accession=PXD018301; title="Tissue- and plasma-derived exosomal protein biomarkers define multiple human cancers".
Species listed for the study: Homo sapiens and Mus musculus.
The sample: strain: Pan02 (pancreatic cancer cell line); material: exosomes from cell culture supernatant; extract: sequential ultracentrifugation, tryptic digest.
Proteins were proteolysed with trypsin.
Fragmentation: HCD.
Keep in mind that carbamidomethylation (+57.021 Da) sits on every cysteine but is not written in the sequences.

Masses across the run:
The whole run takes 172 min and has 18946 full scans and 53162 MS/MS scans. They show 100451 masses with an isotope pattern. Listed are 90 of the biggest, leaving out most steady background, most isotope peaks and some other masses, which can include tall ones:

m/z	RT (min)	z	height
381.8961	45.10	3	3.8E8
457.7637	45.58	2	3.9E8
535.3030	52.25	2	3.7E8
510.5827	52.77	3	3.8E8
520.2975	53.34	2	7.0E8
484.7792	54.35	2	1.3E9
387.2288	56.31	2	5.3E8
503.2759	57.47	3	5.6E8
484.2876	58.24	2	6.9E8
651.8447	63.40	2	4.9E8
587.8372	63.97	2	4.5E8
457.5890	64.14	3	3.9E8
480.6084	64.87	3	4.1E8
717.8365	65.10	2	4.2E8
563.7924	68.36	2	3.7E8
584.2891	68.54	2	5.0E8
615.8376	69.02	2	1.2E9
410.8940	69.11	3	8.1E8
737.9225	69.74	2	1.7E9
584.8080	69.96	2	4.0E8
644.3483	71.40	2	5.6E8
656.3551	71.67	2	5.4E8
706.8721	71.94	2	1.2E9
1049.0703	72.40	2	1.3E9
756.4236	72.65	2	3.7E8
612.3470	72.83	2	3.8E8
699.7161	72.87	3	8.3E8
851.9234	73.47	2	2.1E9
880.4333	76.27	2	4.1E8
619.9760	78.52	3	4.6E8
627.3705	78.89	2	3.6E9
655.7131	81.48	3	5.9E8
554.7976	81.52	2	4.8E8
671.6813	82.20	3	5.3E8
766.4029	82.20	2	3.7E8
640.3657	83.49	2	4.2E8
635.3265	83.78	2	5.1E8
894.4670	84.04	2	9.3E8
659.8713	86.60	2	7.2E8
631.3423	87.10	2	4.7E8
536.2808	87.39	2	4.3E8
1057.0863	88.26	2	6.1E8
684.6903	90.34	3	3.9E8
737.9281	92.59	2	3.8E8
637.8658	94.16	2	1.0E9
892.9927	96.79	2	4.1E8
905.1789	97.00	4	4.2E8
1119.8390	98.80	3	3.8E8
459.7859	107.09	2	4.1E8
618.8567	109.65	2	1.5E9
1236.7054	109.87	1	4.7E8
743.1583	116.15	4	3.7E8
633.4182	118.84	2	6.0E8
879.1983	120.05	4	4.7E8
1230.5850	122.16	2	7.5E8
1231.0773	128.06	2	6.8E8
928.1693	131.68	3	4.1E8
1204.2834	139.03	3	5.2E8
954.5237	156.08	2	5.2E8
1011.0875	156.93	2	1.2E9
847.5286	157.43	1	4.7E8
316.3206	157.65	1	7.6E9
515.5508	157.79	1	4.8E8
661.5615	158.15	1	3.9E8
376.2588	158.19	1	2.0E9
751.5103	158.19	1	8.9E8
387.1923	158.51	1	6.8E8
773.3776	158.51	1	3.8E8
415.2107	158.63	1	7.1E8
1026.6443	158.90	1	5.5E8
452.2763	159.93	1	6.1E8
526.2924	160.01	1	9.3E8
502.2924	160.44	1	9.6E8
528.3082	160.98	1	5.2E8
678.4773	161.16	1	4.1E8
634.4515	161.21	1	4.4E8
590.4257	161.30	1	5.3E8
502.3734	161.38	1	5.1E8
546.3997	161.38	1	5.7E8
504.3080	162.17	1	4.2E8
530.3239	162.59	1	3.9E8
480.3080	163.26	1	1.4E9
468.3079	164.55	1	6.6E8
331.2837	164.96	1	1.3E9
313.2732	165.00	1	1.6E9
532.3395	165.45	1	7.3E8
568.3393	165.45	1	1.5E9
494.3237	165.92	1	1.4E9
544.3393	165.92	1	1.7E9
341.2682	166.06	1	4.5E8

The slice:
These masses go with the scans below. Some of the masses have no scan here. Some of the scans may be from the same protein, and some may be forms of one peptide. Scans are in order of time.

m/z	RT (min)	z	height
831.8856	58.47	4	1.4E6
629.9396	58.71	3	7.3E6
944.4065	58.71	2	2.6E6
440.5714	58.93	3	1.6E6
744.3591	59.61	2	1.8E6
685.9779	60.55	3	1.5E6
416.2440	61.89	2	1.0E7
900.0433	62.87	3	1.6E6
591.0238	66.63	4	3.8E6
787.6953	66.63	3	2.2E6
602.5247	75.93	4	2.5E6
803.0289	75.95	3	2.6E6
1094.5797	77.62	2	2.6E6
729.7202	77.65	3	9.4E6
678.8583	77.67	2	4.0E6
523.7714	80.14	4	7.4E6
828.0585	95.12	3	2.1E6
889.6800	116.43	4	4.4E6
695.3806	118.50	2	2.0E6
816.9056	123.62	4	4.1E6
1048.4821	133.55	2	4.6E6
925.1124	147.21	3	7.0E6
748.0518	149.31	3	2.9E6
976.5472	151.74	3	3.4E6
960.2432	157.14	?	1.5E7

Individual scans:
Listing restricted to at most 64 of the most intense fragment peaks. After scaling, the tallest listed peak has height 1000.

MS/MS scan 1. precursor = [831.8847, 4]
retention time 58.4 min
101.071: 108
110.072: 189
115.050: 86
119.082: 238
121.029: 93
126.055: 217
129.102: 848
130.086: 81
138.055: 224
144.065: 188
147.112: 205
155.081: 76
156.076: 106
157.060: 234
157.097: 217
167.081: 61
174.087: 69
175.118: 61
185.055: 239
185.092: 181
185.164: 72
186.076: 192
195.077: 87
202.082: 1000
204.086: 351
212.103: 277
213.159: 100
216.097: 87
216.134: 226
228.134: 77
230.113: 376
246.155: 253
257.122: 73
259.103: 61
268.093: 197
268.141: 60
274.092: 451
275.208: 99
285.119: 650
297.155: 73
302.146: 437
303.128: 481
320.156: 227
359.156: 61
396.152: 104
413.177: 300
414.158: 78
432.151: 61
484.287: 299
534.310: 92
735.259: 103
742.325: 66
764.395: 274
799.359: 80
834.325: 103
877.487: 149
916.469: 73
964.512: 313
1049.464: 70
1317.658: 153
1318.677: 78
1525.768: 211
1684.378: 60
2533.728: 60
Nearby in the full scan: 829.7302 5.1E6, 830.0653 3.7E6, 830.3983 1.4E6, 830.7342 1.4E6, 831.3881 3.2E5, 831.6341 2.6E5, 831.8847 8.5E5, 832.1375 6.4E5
What each peak is:
101.071  Imm-Q
129.102  y1-H2O
130.086  y1-NH3
147.112  y1
174.087  a2
185.055  b2-NH3
202.082  b2
275.208  y2
285.119  b3-H2O
297.155  int PAQ
303.128  b3
359.156  int TEQ
413.177  b4-H2O
414.158  b4-NH3
432.151  int PSSC
534.310  y4
764.395  y6
877.487  y7
964.512  y8
1317.658  y12
Proposed peptide: SNTQPSSCSSEVSKPDGAGEGPAQSLTEQMKK picked at isotope +2
Estimated probability: 85%
Alternative assignments: something else 15%

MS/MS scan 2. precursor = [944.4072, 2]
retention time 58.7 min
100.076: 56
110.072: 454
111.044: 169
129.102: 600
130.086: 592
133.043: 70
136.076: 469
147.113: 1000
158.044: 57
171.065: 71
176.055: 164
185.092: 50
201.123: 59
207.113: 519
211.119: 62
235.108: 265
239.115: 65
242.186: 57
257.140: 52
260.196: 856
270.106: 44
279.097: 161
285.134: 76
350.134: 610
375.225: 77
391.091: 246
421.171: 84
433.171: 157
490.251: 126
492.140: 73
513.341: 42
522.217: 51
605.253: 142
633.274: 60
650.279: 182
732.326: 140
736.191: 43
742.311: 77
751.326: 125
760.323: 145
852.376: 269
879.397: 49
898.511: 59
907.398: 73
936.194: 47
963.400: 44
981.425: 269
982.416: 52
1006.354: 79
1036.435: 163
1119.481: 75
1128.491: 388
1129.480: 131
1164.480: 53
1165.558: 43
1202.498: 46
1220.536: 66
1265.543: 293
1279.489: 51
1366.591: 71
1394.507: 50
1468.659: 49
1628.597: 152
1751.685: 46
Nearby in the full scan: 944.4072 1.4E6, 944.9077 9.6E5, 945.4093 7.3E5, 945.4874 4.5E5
What each peak is:
110.072  Imm-H
129.102  y1-H2O
130.086  y1-NH3
133.043  Imm-C(cam)
136.076  Imm-Y
147.113  y1
207.113  a2
211.119  int TH-CO
235.108  b2
239.115  int TH
242.186  y2-H2O
257.140  int HF-CO
260.196  y2
279.097  int YD
285.134  int HF
350.134  b3
375.225  y3
391.091  int CDD
421.171  b4
490.251  y4
492.140  int TCDD
522.217  b5
605.253  b6-H2O
633.274  y10^2
650.279  y5
732.326  a7
742.311  b7-H2O
751.326  y6
760.323  b7
852.376  y7
879.397  a8
907.398  b8
963.400  y8-H2O
981.425  y8
1036.435  b9
1119.481  b10-H2O
1128.491  y9
1265.543  y10
1366.591  y11
1628.597  b14
Proposed peptide: AYDATTHFETTCDDIK
Estimated probability: 99%
Alternative assignments: none

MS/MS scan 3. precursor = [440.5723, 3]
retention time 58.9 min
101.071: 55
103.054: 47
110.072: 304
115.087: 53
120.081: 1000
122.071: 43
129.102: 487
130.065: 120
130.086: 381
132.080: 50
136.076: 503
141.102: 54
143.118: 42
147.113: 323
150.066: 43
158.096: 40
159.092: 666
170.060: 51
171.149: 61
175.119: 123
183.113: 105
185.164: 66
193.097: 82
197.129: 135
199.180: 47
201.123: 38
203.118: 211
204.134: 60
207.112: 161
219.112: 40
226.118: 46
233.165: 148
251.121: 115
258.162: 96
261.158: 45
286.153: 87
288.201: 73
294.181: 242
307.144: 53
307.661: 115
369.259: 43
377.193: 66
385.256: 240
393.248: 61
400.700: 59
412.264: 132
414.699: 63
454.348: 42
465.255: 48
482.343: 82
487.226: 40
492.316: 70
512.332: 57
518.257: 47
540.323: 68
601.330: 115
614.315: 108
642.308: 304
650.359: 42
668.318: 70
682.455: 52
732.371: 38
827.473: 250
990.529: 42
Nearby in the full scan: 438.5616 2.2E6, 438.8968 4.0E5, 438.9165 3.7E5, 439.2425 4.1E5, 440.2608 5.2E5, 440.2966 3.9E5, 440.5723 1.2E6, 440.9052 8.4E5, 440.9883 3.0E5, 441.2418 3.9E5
What each peak is:
101.071  Imm-Q
110.072  Imm-H
120.081  Imm-F
129.102  y1-H2O
130.086  y1-NH3
136.076  Imm-Y
147.113  y1
159.092  Imm-W
193.097  a2
197.129  y3^2
258.162  int WV-CO
286.153  int WV
294.181  y2
377.193  b3
393.248  y3
414.699  b6^2
492.316  y4
614.315  a5
642.308  b5
Proposed peptide: GYRQHWVVFK
Estimated probability: 99%
Alternative assignments: none

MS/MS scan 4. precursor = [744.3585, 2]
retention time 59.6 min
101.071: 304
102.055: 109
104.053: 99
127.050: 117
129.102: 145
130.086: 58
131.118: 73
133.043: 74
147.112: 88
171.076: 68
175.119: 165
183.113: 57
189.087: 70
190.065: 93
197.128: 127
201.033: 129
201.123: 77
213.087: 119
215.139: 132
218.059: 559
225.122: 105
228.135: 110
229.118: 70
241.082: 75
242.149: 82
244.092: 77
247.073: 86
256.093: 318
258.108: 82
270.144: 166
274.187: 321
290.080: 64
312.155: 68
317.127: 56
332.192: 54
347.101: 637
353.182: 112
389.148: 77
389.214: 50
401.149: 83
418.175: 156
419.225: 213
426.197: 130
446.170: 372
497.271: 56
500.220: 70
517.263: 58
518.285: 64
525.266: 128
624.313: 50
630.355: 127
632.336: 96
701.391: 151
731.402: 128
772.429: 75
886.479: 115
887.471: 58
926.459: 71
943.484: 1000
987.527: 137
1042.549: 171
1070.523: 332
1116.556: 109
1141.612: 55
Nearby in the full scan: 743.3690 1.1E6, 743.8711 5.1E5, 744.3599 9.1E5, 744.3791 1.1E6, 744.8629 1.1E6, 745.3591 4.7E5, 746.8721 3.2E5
What each peak is:
101.071  Imm-Q
102.055  Imm-E
129.102  y1-H2O
130.086  y1-NH3
133.043  Imm-C(cam)
147.112  y1
190.065  a2
218.059  b2
312.155  int VPD
332.192  y3
347.101  b3
389.148  int CEV
418.175  a4
419.225  y4
426.197  int PDVN
446.170  b4
525.266  int PDVNV
632.336  y6
731.402  y7
926.459  y9-NH3
943.484  y9
1042.549  y10
1141.612  y11
Proposed peptide: GCEVVPDVNVSGQK
Estimated probability: 99%
Alternative assignments: none

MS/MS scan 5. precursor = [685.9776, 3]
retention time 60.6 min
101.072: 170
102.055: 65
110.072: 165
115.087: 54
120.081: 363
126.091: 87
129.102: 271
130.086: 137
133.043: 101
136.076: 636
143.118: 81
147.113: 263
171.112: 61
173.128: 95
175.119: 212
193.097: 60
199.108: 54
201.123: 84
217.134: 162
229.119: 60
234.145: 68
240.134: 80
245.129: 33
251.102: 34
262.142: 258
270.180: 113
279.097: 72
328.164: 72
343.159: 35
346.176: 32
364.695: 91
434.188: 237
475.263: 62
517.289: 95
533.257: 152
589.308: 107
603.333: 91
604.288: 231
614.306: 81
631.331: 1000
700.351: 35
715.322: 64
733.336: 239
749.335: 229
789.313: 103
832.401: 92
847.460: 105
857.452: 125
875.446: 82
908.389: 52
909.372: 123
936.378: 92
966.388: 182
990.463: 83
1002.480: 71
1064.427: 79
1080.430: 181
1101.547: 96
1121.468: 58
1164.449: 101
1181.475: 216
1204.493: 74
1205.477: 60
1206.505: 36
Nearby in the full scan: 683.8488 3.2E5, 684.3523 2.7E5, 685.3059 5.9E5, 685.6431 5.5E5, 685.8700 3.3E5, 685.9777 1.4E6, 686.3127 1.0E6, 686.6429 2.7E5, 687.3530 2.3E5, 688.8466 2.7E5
What each peak is:
120.081  Imm-F
133.043  Imm-C(cam)
175.119  y1
328.164  int NNV
346.176  int PFT
364.695  b7^2
475.263  y4
517.289  b5
589.308  y5
603.333  a6
614.306  b6-NH3
631.331  b6
749.335  y6
847.460  a8
857.452  b8-H2O
875.446  b8
909.372  y7
966.388  y8
1080.430  y9
1164.449  y10-NH3
1181.475  y10
Proposed peptide: FRGGVNPFTNGCCNNVSR
Estimated probability: 99%
Alternative assignments: none

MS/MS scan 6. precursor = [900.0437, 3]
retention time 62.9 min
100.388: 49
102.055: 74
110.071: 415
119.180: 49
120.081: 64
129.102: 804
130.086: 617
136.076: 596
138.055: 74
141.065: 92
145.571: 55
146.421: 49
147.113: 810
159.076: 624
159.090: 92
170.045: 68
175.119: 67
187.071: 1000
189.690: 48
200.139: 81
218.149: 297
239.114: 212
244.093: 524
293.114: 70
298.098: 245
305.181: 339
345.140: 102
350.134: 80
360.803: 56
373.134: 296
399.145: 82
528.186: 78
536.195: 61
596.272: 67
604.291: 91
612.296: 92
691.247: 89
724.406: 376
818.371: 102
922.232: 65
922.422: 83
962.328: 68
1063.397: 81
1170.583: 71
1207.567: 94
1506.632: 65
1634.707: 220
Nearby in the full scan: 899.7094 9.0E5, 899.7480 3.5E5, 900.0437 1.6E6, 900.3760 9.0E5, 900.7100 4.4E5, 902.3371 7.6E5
What each peak is:
102.055  Imm-E
110.071  Imm-H
120.081  Imm-F
129.102  y1-H2O
130.086  y1-NH3
136.076  Imm-Y
147.113  y1
159.076  a2
187.071  b2
200.139  y2-H2O
218.149  y2
239.114  int HT
244.093  b3
293.114  int EY
298.098  int CH
305.181  y3
345.140  a4
350.134  int GEY
373.134  b4
399.145  int CHT
528.186  int ECHT
536.195  b5
604.291  y10^2
612.296  y6
922.422  y8
962.328  b8
1207.567  y10
Proposed peptide: DAGEYECHTPNTDERYFGSYSAK picked at isotope +1
Estimated probability: 95%
Alternative assignments: none

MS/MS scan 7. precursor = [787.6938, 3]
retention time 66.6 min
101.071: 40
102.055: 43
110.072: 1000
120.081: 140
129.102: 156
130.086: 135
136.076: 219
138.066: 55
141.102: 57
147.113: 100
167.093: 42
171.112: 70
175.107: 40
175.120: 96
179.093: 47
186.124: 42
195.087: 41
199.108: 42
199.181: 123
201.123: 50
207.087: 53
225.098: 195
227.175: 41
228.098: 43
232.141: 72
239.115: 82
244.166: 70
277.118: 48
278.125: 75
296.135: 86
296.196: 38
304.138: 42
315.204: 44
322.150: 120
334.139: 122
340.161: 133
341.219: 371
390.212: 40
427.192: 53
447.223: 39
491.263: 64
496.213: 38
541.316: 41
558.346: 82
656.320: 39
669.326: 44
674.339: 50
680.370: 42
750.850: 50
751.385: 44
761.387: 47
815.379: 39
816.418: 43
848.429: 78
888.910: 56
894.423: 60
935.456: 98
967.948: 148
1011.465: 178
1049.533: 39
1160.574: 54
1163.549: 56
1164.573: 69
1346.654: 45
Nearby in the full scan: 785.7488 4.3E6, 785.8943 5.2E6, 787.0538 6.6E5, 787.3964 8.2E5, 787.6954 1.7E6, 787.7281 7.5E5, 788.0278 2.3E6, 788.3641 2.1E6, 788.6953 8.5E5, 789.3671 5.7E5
What each peak is:
102.055  Imm-E
110.072  Imm-H
120.081  Imm-F
136.076  Imm-Y
171.112  int GL
175.107  a2
175.120  y1
207.087  int HS-H2O
225.098  int HS
232.141  y2
239.115  int TH
277.118  int FE
322.150  b3-H2O
340.161  b3
427.192  b4
496.213  b5-H2O
541.316  y5-NH3
558.346  y5
669.326  y12^2
750.850  y13^2
815.379  y14^2
816.418  y7
888.910  y15^2
967.948  y17^2
1011.465  y18^2
Proposed peptide: TTHSSAFEYGTYAEEEGLRGR
Estimated probability: 99%
Alternative assignments: none

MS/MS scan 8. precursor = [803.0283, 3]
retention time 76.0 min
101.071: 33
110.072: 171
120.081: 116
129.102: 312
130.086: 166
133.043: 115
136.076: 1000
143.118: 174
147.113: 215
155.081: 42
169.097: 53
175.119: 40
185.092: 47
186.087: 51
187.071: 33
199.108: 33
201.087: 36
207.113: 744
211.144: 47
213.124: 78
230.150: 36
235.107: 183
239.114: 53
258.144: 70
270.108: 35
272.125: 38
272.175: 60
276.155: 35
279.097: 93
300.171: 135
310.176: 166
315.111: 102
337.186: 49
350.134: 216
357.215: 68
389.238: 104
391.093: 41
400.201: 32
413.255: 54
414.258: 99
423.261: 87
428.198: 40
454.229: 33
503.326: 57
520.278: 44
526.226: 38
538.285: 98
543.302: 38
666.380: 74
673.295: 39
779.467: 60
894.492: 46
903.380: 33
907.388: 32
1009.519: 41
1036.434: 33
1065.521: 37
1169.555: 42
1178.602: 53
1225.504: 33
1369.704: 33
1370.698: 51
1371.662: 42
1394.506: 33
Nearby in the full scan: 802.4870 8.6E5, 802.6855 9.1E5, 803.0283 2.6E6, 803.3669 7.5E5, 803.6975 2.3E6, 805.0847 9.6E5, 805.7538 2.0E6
Relative to scan 2, the neutral mass is about 519.26 Da heavier. Recurring here: that scan's b2, b3, b8, b9 and y1. Moved by the same mass: that scan's y2 to 779.467 (y6 here), y3 to 894.492 (y7 here), y4 to 1009.519 (y8 here), y5 to 1169.555 (y9 here).
What each peak is:
110.072  Imm-H
120.081  Imm-F
129.102  y1-H2O
130.086  y1-NH3
133.043  Imm-C(cam)
136.076  Imm-Y
147.113  y1
187.071  int DA
207.113  a2
235.107  b2
239.114  int TH
279.097  int YD
310.176  y2
350.134  b3
357.215  int DIK
391.093  int CDD
423.261  y3
520.278  y4-H2O
538.285  y4
666.380  y5
779.467  y6
894.492  y7
907.388  b8
1009.519  y8
1036.434  b9
1169.555  y9
Proposed peptide: AYDATTHFETTCDDIKDIYK
Estimated probability: 99%
Alternative assignments: none

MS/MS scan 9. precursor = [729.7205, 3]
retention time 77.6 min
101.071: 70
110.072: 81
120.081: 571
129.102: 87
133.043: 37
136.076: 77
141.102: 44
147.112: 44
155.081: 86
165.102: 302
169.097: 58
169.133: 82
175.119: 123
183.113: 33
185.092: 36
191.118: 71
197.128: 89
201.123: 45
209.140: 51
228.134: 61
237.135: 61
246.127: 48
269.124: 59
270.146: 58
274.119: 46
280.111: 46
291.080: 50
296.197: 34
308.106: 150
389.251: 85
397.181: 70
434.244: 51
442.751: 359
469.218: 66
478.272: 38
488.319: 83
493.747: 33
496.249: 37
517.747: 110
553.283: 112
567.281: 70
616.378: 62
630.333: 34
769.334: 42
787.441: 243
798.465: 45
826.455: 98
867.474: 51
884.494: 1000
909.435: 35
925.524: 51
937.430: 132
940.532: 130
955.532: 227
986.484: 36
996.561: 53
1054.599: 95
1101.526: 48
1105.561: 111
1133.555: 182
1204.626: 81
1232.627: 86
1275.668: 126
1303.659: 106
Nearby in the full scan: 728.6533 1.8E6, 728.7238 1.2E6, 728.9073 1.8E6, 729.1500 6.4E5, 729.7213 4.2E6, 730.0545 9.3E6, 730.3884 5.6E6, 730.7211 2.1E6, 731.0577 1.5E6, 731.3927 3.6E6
What each peak is:
101.071  Imm-Q
120.081  Imm-F
133.043  Imm-C(cam)
141.102  int PA-CO
155.081  int PG
169.097  int PA
169.133  int PV-CO
175.119  y1
183.113  int VT-H2O
197.128  int PV
201.123  int VT
228.134  int QV
269.124  int PGN
280.111  a2
296.197  int PVV
308.106  b2
389.251  y3
397.181  int PGNQ
442.751  y8^2
469.218  b8^2
478.272  y9^2
488.319  y4
496.249  int PGNQV
517.747  b9^2
567.281  b10^2
616.378  y5
787.441  y7
867.474  y8-NH3
884.494  y8
909.435  a8
937.430  b8
940.532  y18^2
955.532  y9
1054.599  y10
1105.561  a10
1133.555  b10
1204.626  a11
1232.627  b11
1275.668  a12
1303.659  b12
Proposed peptide: FCGTFRPAPVVAPGNQVTLR
Estimated probability: 99%
Alternative assignments: none

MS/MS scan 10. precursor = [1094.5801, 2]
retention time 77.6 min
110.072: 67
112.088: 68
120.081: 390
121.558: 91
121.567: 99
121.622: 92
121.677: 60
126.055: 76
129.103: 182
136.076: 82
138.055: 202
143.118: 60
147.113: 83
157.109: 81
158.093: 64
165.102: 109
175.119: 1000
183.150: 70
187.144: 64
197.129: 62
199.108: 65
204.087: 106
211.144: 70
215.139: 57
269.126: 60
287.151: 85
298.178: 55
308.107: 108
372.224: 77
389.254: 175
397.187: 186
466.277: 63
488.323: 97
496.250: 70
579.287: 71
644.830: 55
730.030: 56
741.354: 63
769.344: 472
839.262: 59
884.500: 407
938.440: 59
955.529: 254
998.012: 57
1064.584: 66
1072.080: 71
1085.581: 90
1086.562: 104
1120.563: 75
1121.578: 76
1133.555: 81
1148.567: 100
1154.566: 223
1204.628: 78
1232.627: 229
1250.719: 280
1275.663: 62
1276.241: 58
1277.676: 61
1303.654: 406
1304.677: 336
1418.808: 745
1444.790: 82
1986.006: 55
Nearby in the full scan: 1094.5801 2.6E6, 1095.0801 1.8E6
What each peak is:
112.088  Imm-R-NH3
120.081  Imm-F
157.109  y1-H2O
158.093  y1-NH3
175.119  y1
187.144  int TL-CO
197.129  int PV
215.139  int TL
269.126  int PGN
308.107  b2
372.224  y3-NH3
389.254  y3
488.323  y4
496.250  int PGNQV
741.354  a6
769.344  b6
884.500  y8
955.529  y9
998.012  b19-H2O^2
1085.581  precursor-NH3^2
1133.555  b10
1204.628  a11
1232.627  b11
1250.719  y12
1275.663  a12
1303.654  b12
1418.808  y14
Proposed peptide: FCGTFRPAPVVAPGNQVTLR picked at isotope +1
Estimated probability: 90%
Alternative assignments: none

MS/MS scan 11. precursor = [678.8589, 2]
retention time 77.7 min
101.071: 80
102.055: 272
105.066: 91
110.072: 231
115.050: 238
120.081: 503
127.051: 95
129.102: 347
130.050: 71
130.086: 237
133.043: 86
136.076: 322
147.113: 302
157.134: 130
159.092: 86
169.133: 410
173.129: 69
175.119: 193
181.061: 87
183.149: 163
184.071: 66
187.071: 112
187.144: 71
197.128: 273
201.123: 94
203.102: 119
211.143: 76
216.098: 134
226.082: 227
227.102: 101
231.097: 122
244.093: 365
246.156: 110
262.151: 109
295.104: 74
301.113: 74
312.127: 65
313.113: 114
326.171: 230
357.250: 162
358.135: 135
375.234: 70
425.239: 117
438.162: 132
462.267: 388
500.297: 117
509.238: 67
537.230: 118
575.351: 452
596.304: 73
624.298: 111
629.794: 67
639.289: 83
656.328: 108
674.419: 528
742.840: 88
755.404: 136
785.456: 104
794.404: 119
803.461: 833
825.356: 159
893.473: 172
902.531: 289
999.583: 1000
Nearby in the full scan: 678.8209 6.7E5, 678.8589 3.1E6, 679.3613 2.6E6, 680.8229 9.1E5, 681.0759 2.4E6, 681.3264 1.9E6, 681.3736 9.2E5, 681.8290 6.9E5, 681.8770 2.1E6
What each peak is:
102.055  Imm-E
115.050  b2
169.133  int PV-CO
173.129  int IS-CO
175.119  y1
187.071  int GE
197.128  int PV
201.123  int IS
216.098  a3
226.082  b3-H2O
244.093  b3
262.151  y2
301.113  int GEN
326.171  int PVE
358.135  b4
375.234  y3
425.239  int PVEV
438.162  b5-NH3
462.267  y4
500.297  y9^2
537.230  b6-NH3
575.351  y5
674.419  y6
785.456  y7-H2O
803.461  y7
902.531  y8
999.583  y9
Proposed peptide: GGENPVEVISLSR
Estimated probability: 99%
Alternative assignments: none

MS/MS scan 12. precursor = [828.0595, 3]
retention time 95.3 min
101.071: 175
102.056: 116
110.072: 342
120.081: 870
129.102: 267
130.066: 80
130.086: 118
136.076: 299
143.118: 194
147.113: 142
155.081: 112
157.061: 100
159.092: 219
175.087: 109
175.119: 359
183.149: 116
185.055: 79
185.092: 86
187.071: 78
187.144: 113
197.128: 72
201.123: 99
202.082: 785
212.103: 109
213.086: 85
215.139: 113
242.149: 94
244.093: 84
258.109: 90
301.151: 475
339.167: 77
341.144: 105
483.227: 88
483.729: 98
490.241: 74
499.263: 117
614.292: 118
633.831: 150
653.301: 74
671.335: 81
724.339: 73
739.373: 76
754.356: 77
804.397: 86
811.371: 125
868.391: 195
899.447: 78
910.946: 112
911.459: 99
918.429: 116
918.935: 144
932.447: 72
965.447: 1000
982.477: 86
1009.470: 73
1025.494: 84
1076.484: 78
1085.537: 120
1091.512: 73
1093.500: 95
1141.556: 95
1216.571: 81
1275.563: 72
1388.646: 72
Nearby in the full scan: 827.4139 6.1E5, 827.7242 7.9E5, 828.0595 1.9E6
What each peak is:
101.071  Imm-Q
102.056  Imm-E
136.076  Imm-Y
155.081  int PG
159.092  Imm-W
175.119  y1
185.055  b2-NH3
187.144  int TL-CO
197.128  int TL-H2O
202.082  b2
215.139  int TL
242.149  int LQ
301.151  b3
483.227  y8^2
483.729  y8^2 13C
490.241  y3
653.301  y4
724.339  y5
811.371  y6
868.391  y7
932.447  y16^2
965.447  y8
1025.494  y17^2
1076.484  y9-NH3
1093.500  y9
1275.563  b11
1388.646  b12
Proposed peptide: SNVMWLDRDGTLQPGSAYWER picked at isotope +1
Estimated probability: 99%
Alternative assignments: none

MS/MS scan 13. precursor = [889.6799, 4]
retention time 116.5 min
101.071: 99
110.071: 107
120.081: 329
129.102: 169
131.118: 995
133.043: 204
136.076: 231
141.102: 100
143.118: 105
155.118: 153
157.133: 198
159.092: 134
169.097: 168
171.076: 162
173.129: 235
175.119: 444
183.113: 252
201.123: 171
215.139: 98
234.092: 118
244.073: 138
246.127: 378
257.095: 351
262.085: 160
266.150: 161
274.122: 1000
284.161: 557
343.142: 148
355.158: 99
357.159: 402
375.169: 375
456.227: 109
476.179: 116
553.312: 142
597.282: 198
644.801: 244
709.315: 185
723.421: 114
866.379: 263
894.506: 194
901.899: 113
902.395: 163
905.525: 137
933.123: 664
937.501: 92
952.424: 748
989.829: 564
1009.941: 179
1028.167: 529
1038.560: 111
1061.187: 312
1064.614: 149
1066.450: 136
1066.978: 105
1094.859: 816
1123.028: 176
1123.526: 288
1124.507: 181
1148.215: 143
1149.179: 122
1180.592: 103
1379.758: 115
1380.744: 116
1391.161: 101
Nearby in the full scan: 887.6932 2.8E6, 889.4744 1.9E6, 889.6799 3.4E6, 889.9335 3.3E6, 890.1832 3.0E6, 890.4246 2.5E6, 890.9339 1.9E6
What each peak is:
101.071  Imm-Q
120.081  Imm-F
133.043  Imm-C(cam)
136.076  Imm-Y
141.102  int PA-CO
169.097  int PA
173.129  int TV-CO
175.119  y1
183.113  int TV-H2O
201.123  int TV
234.092  int CT-CO
244.073  int CT-H2O
246.127  a2
262.085  int CT
274.122  b2
355.158  y5-NH3^2
357.159  b3-H2O
375.169  b3
456.227  b4-H2O
476.179  int CTVD
553.312  int PARLD
597.282  y4
644.801  y10^2
709.315  y11^2
866.379  y14^2
901.899  y15^2
902.395  y15^2 13C
933.123  y24^3
952.424  y16^2
989.829  y26^3
1009.941  y17^2
1028.167  y27^3
1061.187  y28^3
1094.859  y29^3
1123.028  y19^2
1123.526  y9-H2O
1124.507  y9-NH3
1148.215  y30^3
Proposed peptide: ICTVDGIPARLDILDTAGQEEFGAMREQYMR
Estimated probability: 99%
Alternative assignments: none

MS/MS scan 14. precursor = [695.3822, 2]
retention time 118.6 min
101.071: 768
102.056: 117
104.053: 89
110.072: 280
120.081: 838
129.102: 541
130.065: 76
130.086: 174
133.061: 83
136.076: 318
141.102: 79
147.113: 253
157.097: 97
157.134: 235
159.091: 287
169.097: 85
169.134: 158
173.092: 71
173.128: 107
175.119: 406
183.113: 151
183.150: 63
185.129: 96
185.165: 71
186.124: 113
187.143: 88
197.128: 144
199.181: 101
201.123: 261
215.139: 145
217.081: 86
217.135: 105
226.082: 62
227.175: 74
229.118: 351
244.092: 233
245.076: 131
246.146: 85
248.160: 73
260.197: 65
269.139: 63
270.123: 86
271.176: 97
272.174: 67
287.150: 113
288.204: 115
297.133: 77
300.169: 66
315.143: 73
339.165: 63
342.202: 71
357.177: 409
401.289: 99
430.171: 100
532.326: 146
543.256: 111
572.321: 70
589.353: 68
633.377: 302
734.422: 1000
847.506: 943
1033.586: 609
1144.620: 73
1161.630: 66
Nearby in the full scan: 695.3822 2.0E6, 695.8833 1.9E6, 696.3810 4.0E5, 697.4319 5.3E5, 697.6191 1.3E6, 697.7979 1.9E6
What each peak is:
101.071  Imm-Q
104.053  Imm-M
159.091  Imm-W
175.119  y1
187.143  int LT-CO
197.128  int LT-H2O
199.181  int LL-CO
201.123  a2
215.139  int LT
227.175  int LL
229.118  b2
244.092  int DQ
271.176  y2-NH3
272.174  int WL-CO
287.150  int QW-CO
288.204  y2
300.169  int WL
315.143  int QW
339.165  b3-H2O
357.177  b3
401.289  y3
430.171  int DQW
532.326  y4
543.256  b4
572.321  y9-H2O^2
633.377  y5
734.422  y6
847.506  y7
1033.586  y8
1144.620  y9-NH3
Proposed peptide: LDQWLTTMLLR
Estimated probability: 99%
Alternative assignments: none

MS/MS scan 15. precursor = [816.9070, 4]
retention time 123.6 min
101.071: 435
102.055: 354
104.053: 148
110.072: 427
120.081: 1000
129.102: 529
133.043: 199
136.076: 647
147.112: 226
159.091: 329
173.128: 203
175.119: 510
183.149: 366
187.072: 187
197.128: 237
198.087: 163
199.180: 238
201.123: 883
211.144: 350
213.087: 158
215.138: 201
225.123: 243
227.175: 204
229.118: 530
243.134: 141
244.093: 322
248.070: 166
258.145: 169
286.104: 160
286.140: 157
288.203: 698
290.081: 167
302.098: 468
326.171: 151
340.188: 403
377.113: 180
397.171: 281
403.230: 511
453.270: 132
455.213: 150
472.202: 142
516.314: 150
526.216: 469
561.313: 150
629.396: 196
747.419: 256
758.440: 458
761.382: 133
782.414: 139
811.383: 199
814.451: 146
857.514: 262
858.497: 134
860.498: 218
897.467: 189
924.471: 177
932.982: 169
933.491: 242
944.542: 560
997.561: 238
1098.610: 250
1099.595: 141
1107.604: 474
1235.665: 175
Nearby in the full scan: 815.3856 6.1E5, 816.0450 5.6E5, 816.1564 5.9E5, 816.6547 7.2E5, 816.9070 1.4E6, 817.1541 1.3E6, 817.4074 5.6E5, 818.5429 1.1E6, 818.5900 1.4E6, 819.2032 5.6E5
What each peak is:
101.071  Imm-Q
102.055  Imm-E
110.072  Imm-H
133.043  Imm-C(cam)
159.091  Imm-W
175.119  y1
201.123  a2
229.118  b2
288.203  y2
326.171  int DPL
340.188  int PLE
377.113  int SCE
453.270  int PLEL
455.213  int DPLE
472.202  b4
561.313  y4
747.419  y6
782.414  y13^2
811.383  b7
860.498  y7
897.467  y15^2
924.471  b8
932.982  y16^2
933.491  y16^2 13C
997.561  y8
1098.610  y9
1235.665  y10
Proposed peptide: VEQDPLELSCEVATETVQHTHLSVSWLR picked at isotope +1
Estimated probability: 99%
Alternative assignments: none

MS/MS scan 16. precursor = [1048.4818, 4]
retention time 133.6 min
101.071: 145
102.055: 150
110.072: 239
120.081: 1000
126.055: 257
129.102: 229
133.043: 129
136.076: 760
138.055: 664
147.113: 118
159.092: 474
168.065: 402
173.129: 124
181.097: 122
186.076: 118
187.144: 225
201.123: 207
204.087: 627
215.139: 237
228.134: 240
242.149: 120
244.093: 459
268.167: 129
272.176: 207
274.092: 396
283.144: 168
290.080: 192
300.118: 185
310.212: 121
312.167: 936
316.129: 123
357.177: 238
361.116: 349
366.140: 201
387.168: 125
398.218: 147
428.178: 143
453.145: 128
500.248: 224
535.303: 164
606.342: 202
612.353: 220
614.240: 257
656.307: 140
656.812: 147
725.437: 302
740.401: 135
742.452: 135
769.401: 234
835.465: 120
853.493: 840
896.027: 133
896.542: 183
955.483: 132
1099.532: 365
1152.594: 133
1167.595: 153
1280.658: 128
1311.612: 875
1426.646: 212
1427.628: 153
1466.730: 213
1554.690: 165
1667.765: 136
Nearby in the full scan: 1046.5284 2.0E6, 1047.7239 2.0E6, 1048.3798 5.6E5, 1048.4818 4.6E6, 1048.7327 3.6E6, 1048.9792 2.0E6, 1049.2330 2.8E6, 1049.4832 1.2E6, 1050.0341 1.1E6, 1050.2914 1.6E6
What each peak is:
101.071  Imm-Q
102.055  Imm-E
110.072  Imm-H
120.081  Imm-F
129.102  y1-H2O
133.043  Imm-C(cam)
136.076  Imm-Y
147.113  y1
159.092  Imm-W
187.144  a2
215.139  b2
242.149  int LQ
244.093  int DQ
290.080  int CE
300.118  int PSD
310.212  b3-H2O
316.129  int EW
357.177  int IQD
361.116  int CEA
387.168  int AEW
398.218  int IFH
428.178  int QPSD
453.145  int YCE
500.248  int AEWI
535.303  y4
606.342  y5
612.353  b5
614.240  int PSDQGE
656.307  y11^2
656.812  y11^2 13C
725.437  b6
769.401  y6
853.493  b7
955.483  y7
1099.532  y9
1152.594  b10
1280.658  b11
1311.612  y11
1426.646  y12
1466.730  b13
1554.690  y13
1667.765  y14
Proposed peptide: LTIFHLQPSDQGEFYCEAAEWIQDPDGSWYAMTRK picked at isotope +1
Estimated probability: 99%
Alternative assignments: none

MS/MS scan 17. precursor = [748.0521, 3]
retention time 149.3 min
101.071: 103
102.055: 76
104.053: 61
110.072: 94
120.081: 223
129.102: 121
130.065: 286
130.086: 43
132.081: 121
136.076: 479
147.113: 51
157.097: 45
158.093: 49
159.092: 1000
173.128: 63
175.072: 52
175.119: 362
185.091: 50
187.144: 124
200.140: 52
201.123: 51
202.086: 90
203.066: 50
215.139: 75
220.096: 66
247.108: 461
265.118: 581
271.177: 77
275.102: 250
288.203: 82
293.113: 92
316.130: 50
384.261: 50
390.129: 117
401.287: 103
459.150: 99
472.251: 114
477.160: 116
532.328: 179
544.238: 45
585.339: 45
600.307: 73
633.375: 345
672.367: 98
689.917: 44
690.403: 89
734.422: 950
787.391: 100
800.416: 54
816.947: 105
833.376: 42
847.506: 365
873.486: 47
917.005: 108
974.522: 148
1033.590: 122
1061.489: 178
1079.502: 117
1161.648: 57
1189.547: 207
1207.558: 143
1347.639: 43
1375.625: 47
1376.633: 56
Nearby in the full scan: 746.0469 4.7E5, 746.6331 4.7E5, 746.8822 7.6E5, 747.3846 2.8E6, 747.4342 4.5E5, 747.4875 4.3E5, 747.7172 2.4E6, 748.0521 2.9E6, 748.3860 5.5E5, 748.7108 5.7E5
What each peak is:
101.071  Imm-Q
102.055  a1
104.053  Imm-M
136.076  Imm-Y
158.093  y1-NH3
159.092  Imm-W
173.128  int SI-CO
175.072  int DS-CO
175.119  y1
187.144  int LT-CO
201.123  int SI
203.066  int DS
215.139  int LT
265.118  a2
271.177  y2-NH3
275.102  b2-H2O
288.203  y2
293.113  b2
384.261  y3-NH3
390.129  b3-H2O
401.287  y3
472.251  int SRLD
477.160  b4-H2O
532.328  y4
633.375  y5
734.422  y6
816.947  y13^2
833.376  b7-H2O
847.506  y7
873.486  y14^2
917.005  y15^2
974.522  y16^2
1033.590  y8
1061.489  b9-H2O
1079.502  b9
1161.648  y9
1189.547  b10-H2O
1207.558  b10
1375.625  b11-H2O
1376.633  b11-H2O 13C
Proposed peptide: EYDSISRLDQWLTTMLLR picked at isotope +2
Estimated probability: 99%
Alternative assignments: none

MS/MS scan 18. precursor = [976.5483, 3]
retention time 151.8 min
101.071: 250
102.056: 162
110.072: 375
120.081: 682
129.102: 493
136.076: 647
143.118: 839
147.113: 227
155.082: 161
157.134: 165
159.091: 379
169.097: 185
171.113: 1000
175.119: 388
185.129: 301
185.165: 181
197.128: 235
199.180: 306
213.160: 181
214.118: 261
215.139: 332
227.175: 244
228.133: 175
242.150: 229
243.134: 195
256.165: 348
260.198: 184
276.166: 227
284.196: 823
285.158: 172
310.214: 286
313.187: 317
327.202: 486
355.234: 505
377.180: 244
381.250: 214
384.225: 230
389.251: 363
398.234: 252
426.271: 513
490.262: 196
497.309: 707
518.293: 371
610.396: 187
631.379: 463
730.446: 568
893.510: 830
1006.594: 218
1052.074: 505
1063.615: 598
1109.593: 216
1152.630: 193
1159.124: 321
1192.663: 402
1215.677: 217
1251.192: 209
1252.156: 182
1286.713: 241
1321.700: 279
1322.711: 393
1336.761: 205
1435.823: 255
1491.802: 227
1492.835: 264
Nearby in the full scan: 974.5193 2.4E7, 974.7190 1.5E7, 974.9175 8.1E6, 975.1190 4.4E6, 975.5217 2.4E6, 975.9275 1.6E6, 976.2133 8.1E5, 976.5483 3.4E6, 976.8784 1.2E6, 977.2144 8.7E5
What each peak is:
102.056  Imm-E
136.076  Imm-Y
143.118  a2
157.134  int LA-CO
171.113  b2
175.119  y1
185.129  int LA
185.165  int VL-CO
197.128  int LT-H2O
213.160  int VL
214.118  int AAA
215.139  int LT
228.133  int AVG
243.134  int LE
256.165  int LAA
276.166  y2
284.196  b3
327.202  int LAAA
355.234  b4
389.251  y3
426.271  b5
497.309  b6
518.293  y4
610.396  b7
631.379  y5
730.446  y6
893.510  y7
1006.594  y8
1052.074  y19^2
1063.615  y9
1109.593  y20^2
1152.630  b12
1159.124  y21^2
1192.663  y10
1215.677  y22^2
1251.192  y23^2
1286.713  y24^2
1321.700  y11
1322.711  y11 13C
1336.761  b14
1435.823  b15
1491.802  y13
1492.835  b16
Proposed peptide: AVLAAAIVDGDRIAVGLEEGLYVIELTR picked at isotope +1
Estimated probability: 99%
Alternative assignments: none

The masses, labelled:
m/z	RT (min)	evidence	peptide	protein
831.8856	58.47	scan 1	SNTQPSSCSSEVSKPDGAGEGPAQSLTEQMKK picked at isotope +2	Sqstm1
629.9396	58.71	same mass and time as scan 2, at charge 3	AYDATTHFETTCDDIK	Gdi2
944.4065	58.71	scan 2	AYDATTHFETTCDDIK	Gdi2
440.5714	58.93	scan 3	GYRQHWVVFK	FERMT3
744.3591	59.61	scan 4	GCEVVPDVNVSGQK	FERMT3
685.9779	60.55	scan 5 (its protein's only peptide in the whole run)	FRGGVNPFTNGCCNNVSR	Zdhhc5 (rests on one peptide)
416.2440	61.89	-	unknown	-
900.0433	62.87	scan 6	DAGEYECHTPNTDERYFGSYSAK picked at isotope +1	Igsf3
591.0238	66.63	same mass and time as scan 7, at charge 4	TTHSSAFEYGTYAEEEGLRGR	Igsf3
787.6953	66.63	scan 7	TTHSSAFEYGTYAEEEGLRGR	Igsf3
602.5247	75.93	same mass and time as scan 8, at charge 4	AYDATTHFETTCDDIKDIYK	Gdi2
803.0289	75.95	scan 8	AYDATTHFETTCDDIKDIYK	Gdi2
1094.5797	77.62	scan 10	FCGTFRPAPVVAPGNQVTLR picked at isotope +1	Pcolce
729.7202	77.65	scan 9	FCGTFRPAPVVAPGNQVTLR	Pcolce
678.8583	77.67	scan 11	GGENPVEVISLSR	Igsf3
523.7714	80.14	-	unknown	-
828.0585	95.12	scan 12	SNVMWLDRDGTLQPGSAYWER picked at isotope +1	Igsf3
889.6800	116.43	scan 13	ICTVDGIPARLDILDTAGQEEFGAMREQYMR	Rras
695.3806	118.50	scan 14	LDQWLTTMLLR	Napa (or a close relative)
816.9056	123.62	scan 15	VEQDPLELSCEVATETVQHTHLSVSWLR picked at isotope +1	Igsf3
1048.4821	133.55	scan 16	LTIFHLQPSDQGEFYCEAAEWIQDPDGSWYAMTRK picked at isotope +1	Igsf3
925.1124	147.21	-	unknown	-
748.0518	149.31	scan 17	EYDSISRLDQWLTTMLLR picked at isotope +2	Napa
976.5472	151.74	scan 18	AVLAAAIVDGDRIAVGLEEGLYVIELTR picked at isotope +1	Cdc42bpb
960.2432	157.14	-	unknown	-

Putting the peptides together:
- Scans 2 and 8: 2 peptides of Rab GDP dissociation inhibitor beta (Gdi2, Q61598). These scans cover residues 403-422 of its 445 residues.
- Scans 3 and 4: 2 peptides of Fermitin family homolog 3 (FERMT3, Q86UX7, Homo sapiens). These scans cover residues 372-381 and 406-419 of its 667 residues.
- Scans 6, 7, 11, 12, 15 and 16: 6 peptides of Immunoglobulin superfamily member 3 (Igsf3, Q6ZQA6). These scans cover residues 114-136, 158-185, 188-200, 231-265, 458-478 and 733-753 of its 1194 residues.
- Scans 14 and 17: 2 peptides of Alpha-soluble NSF attachment protein (Napa, Q9DB05). These scans cover residues 265-282 of its 295 residues. 1 of the peptides could also come from a close relative.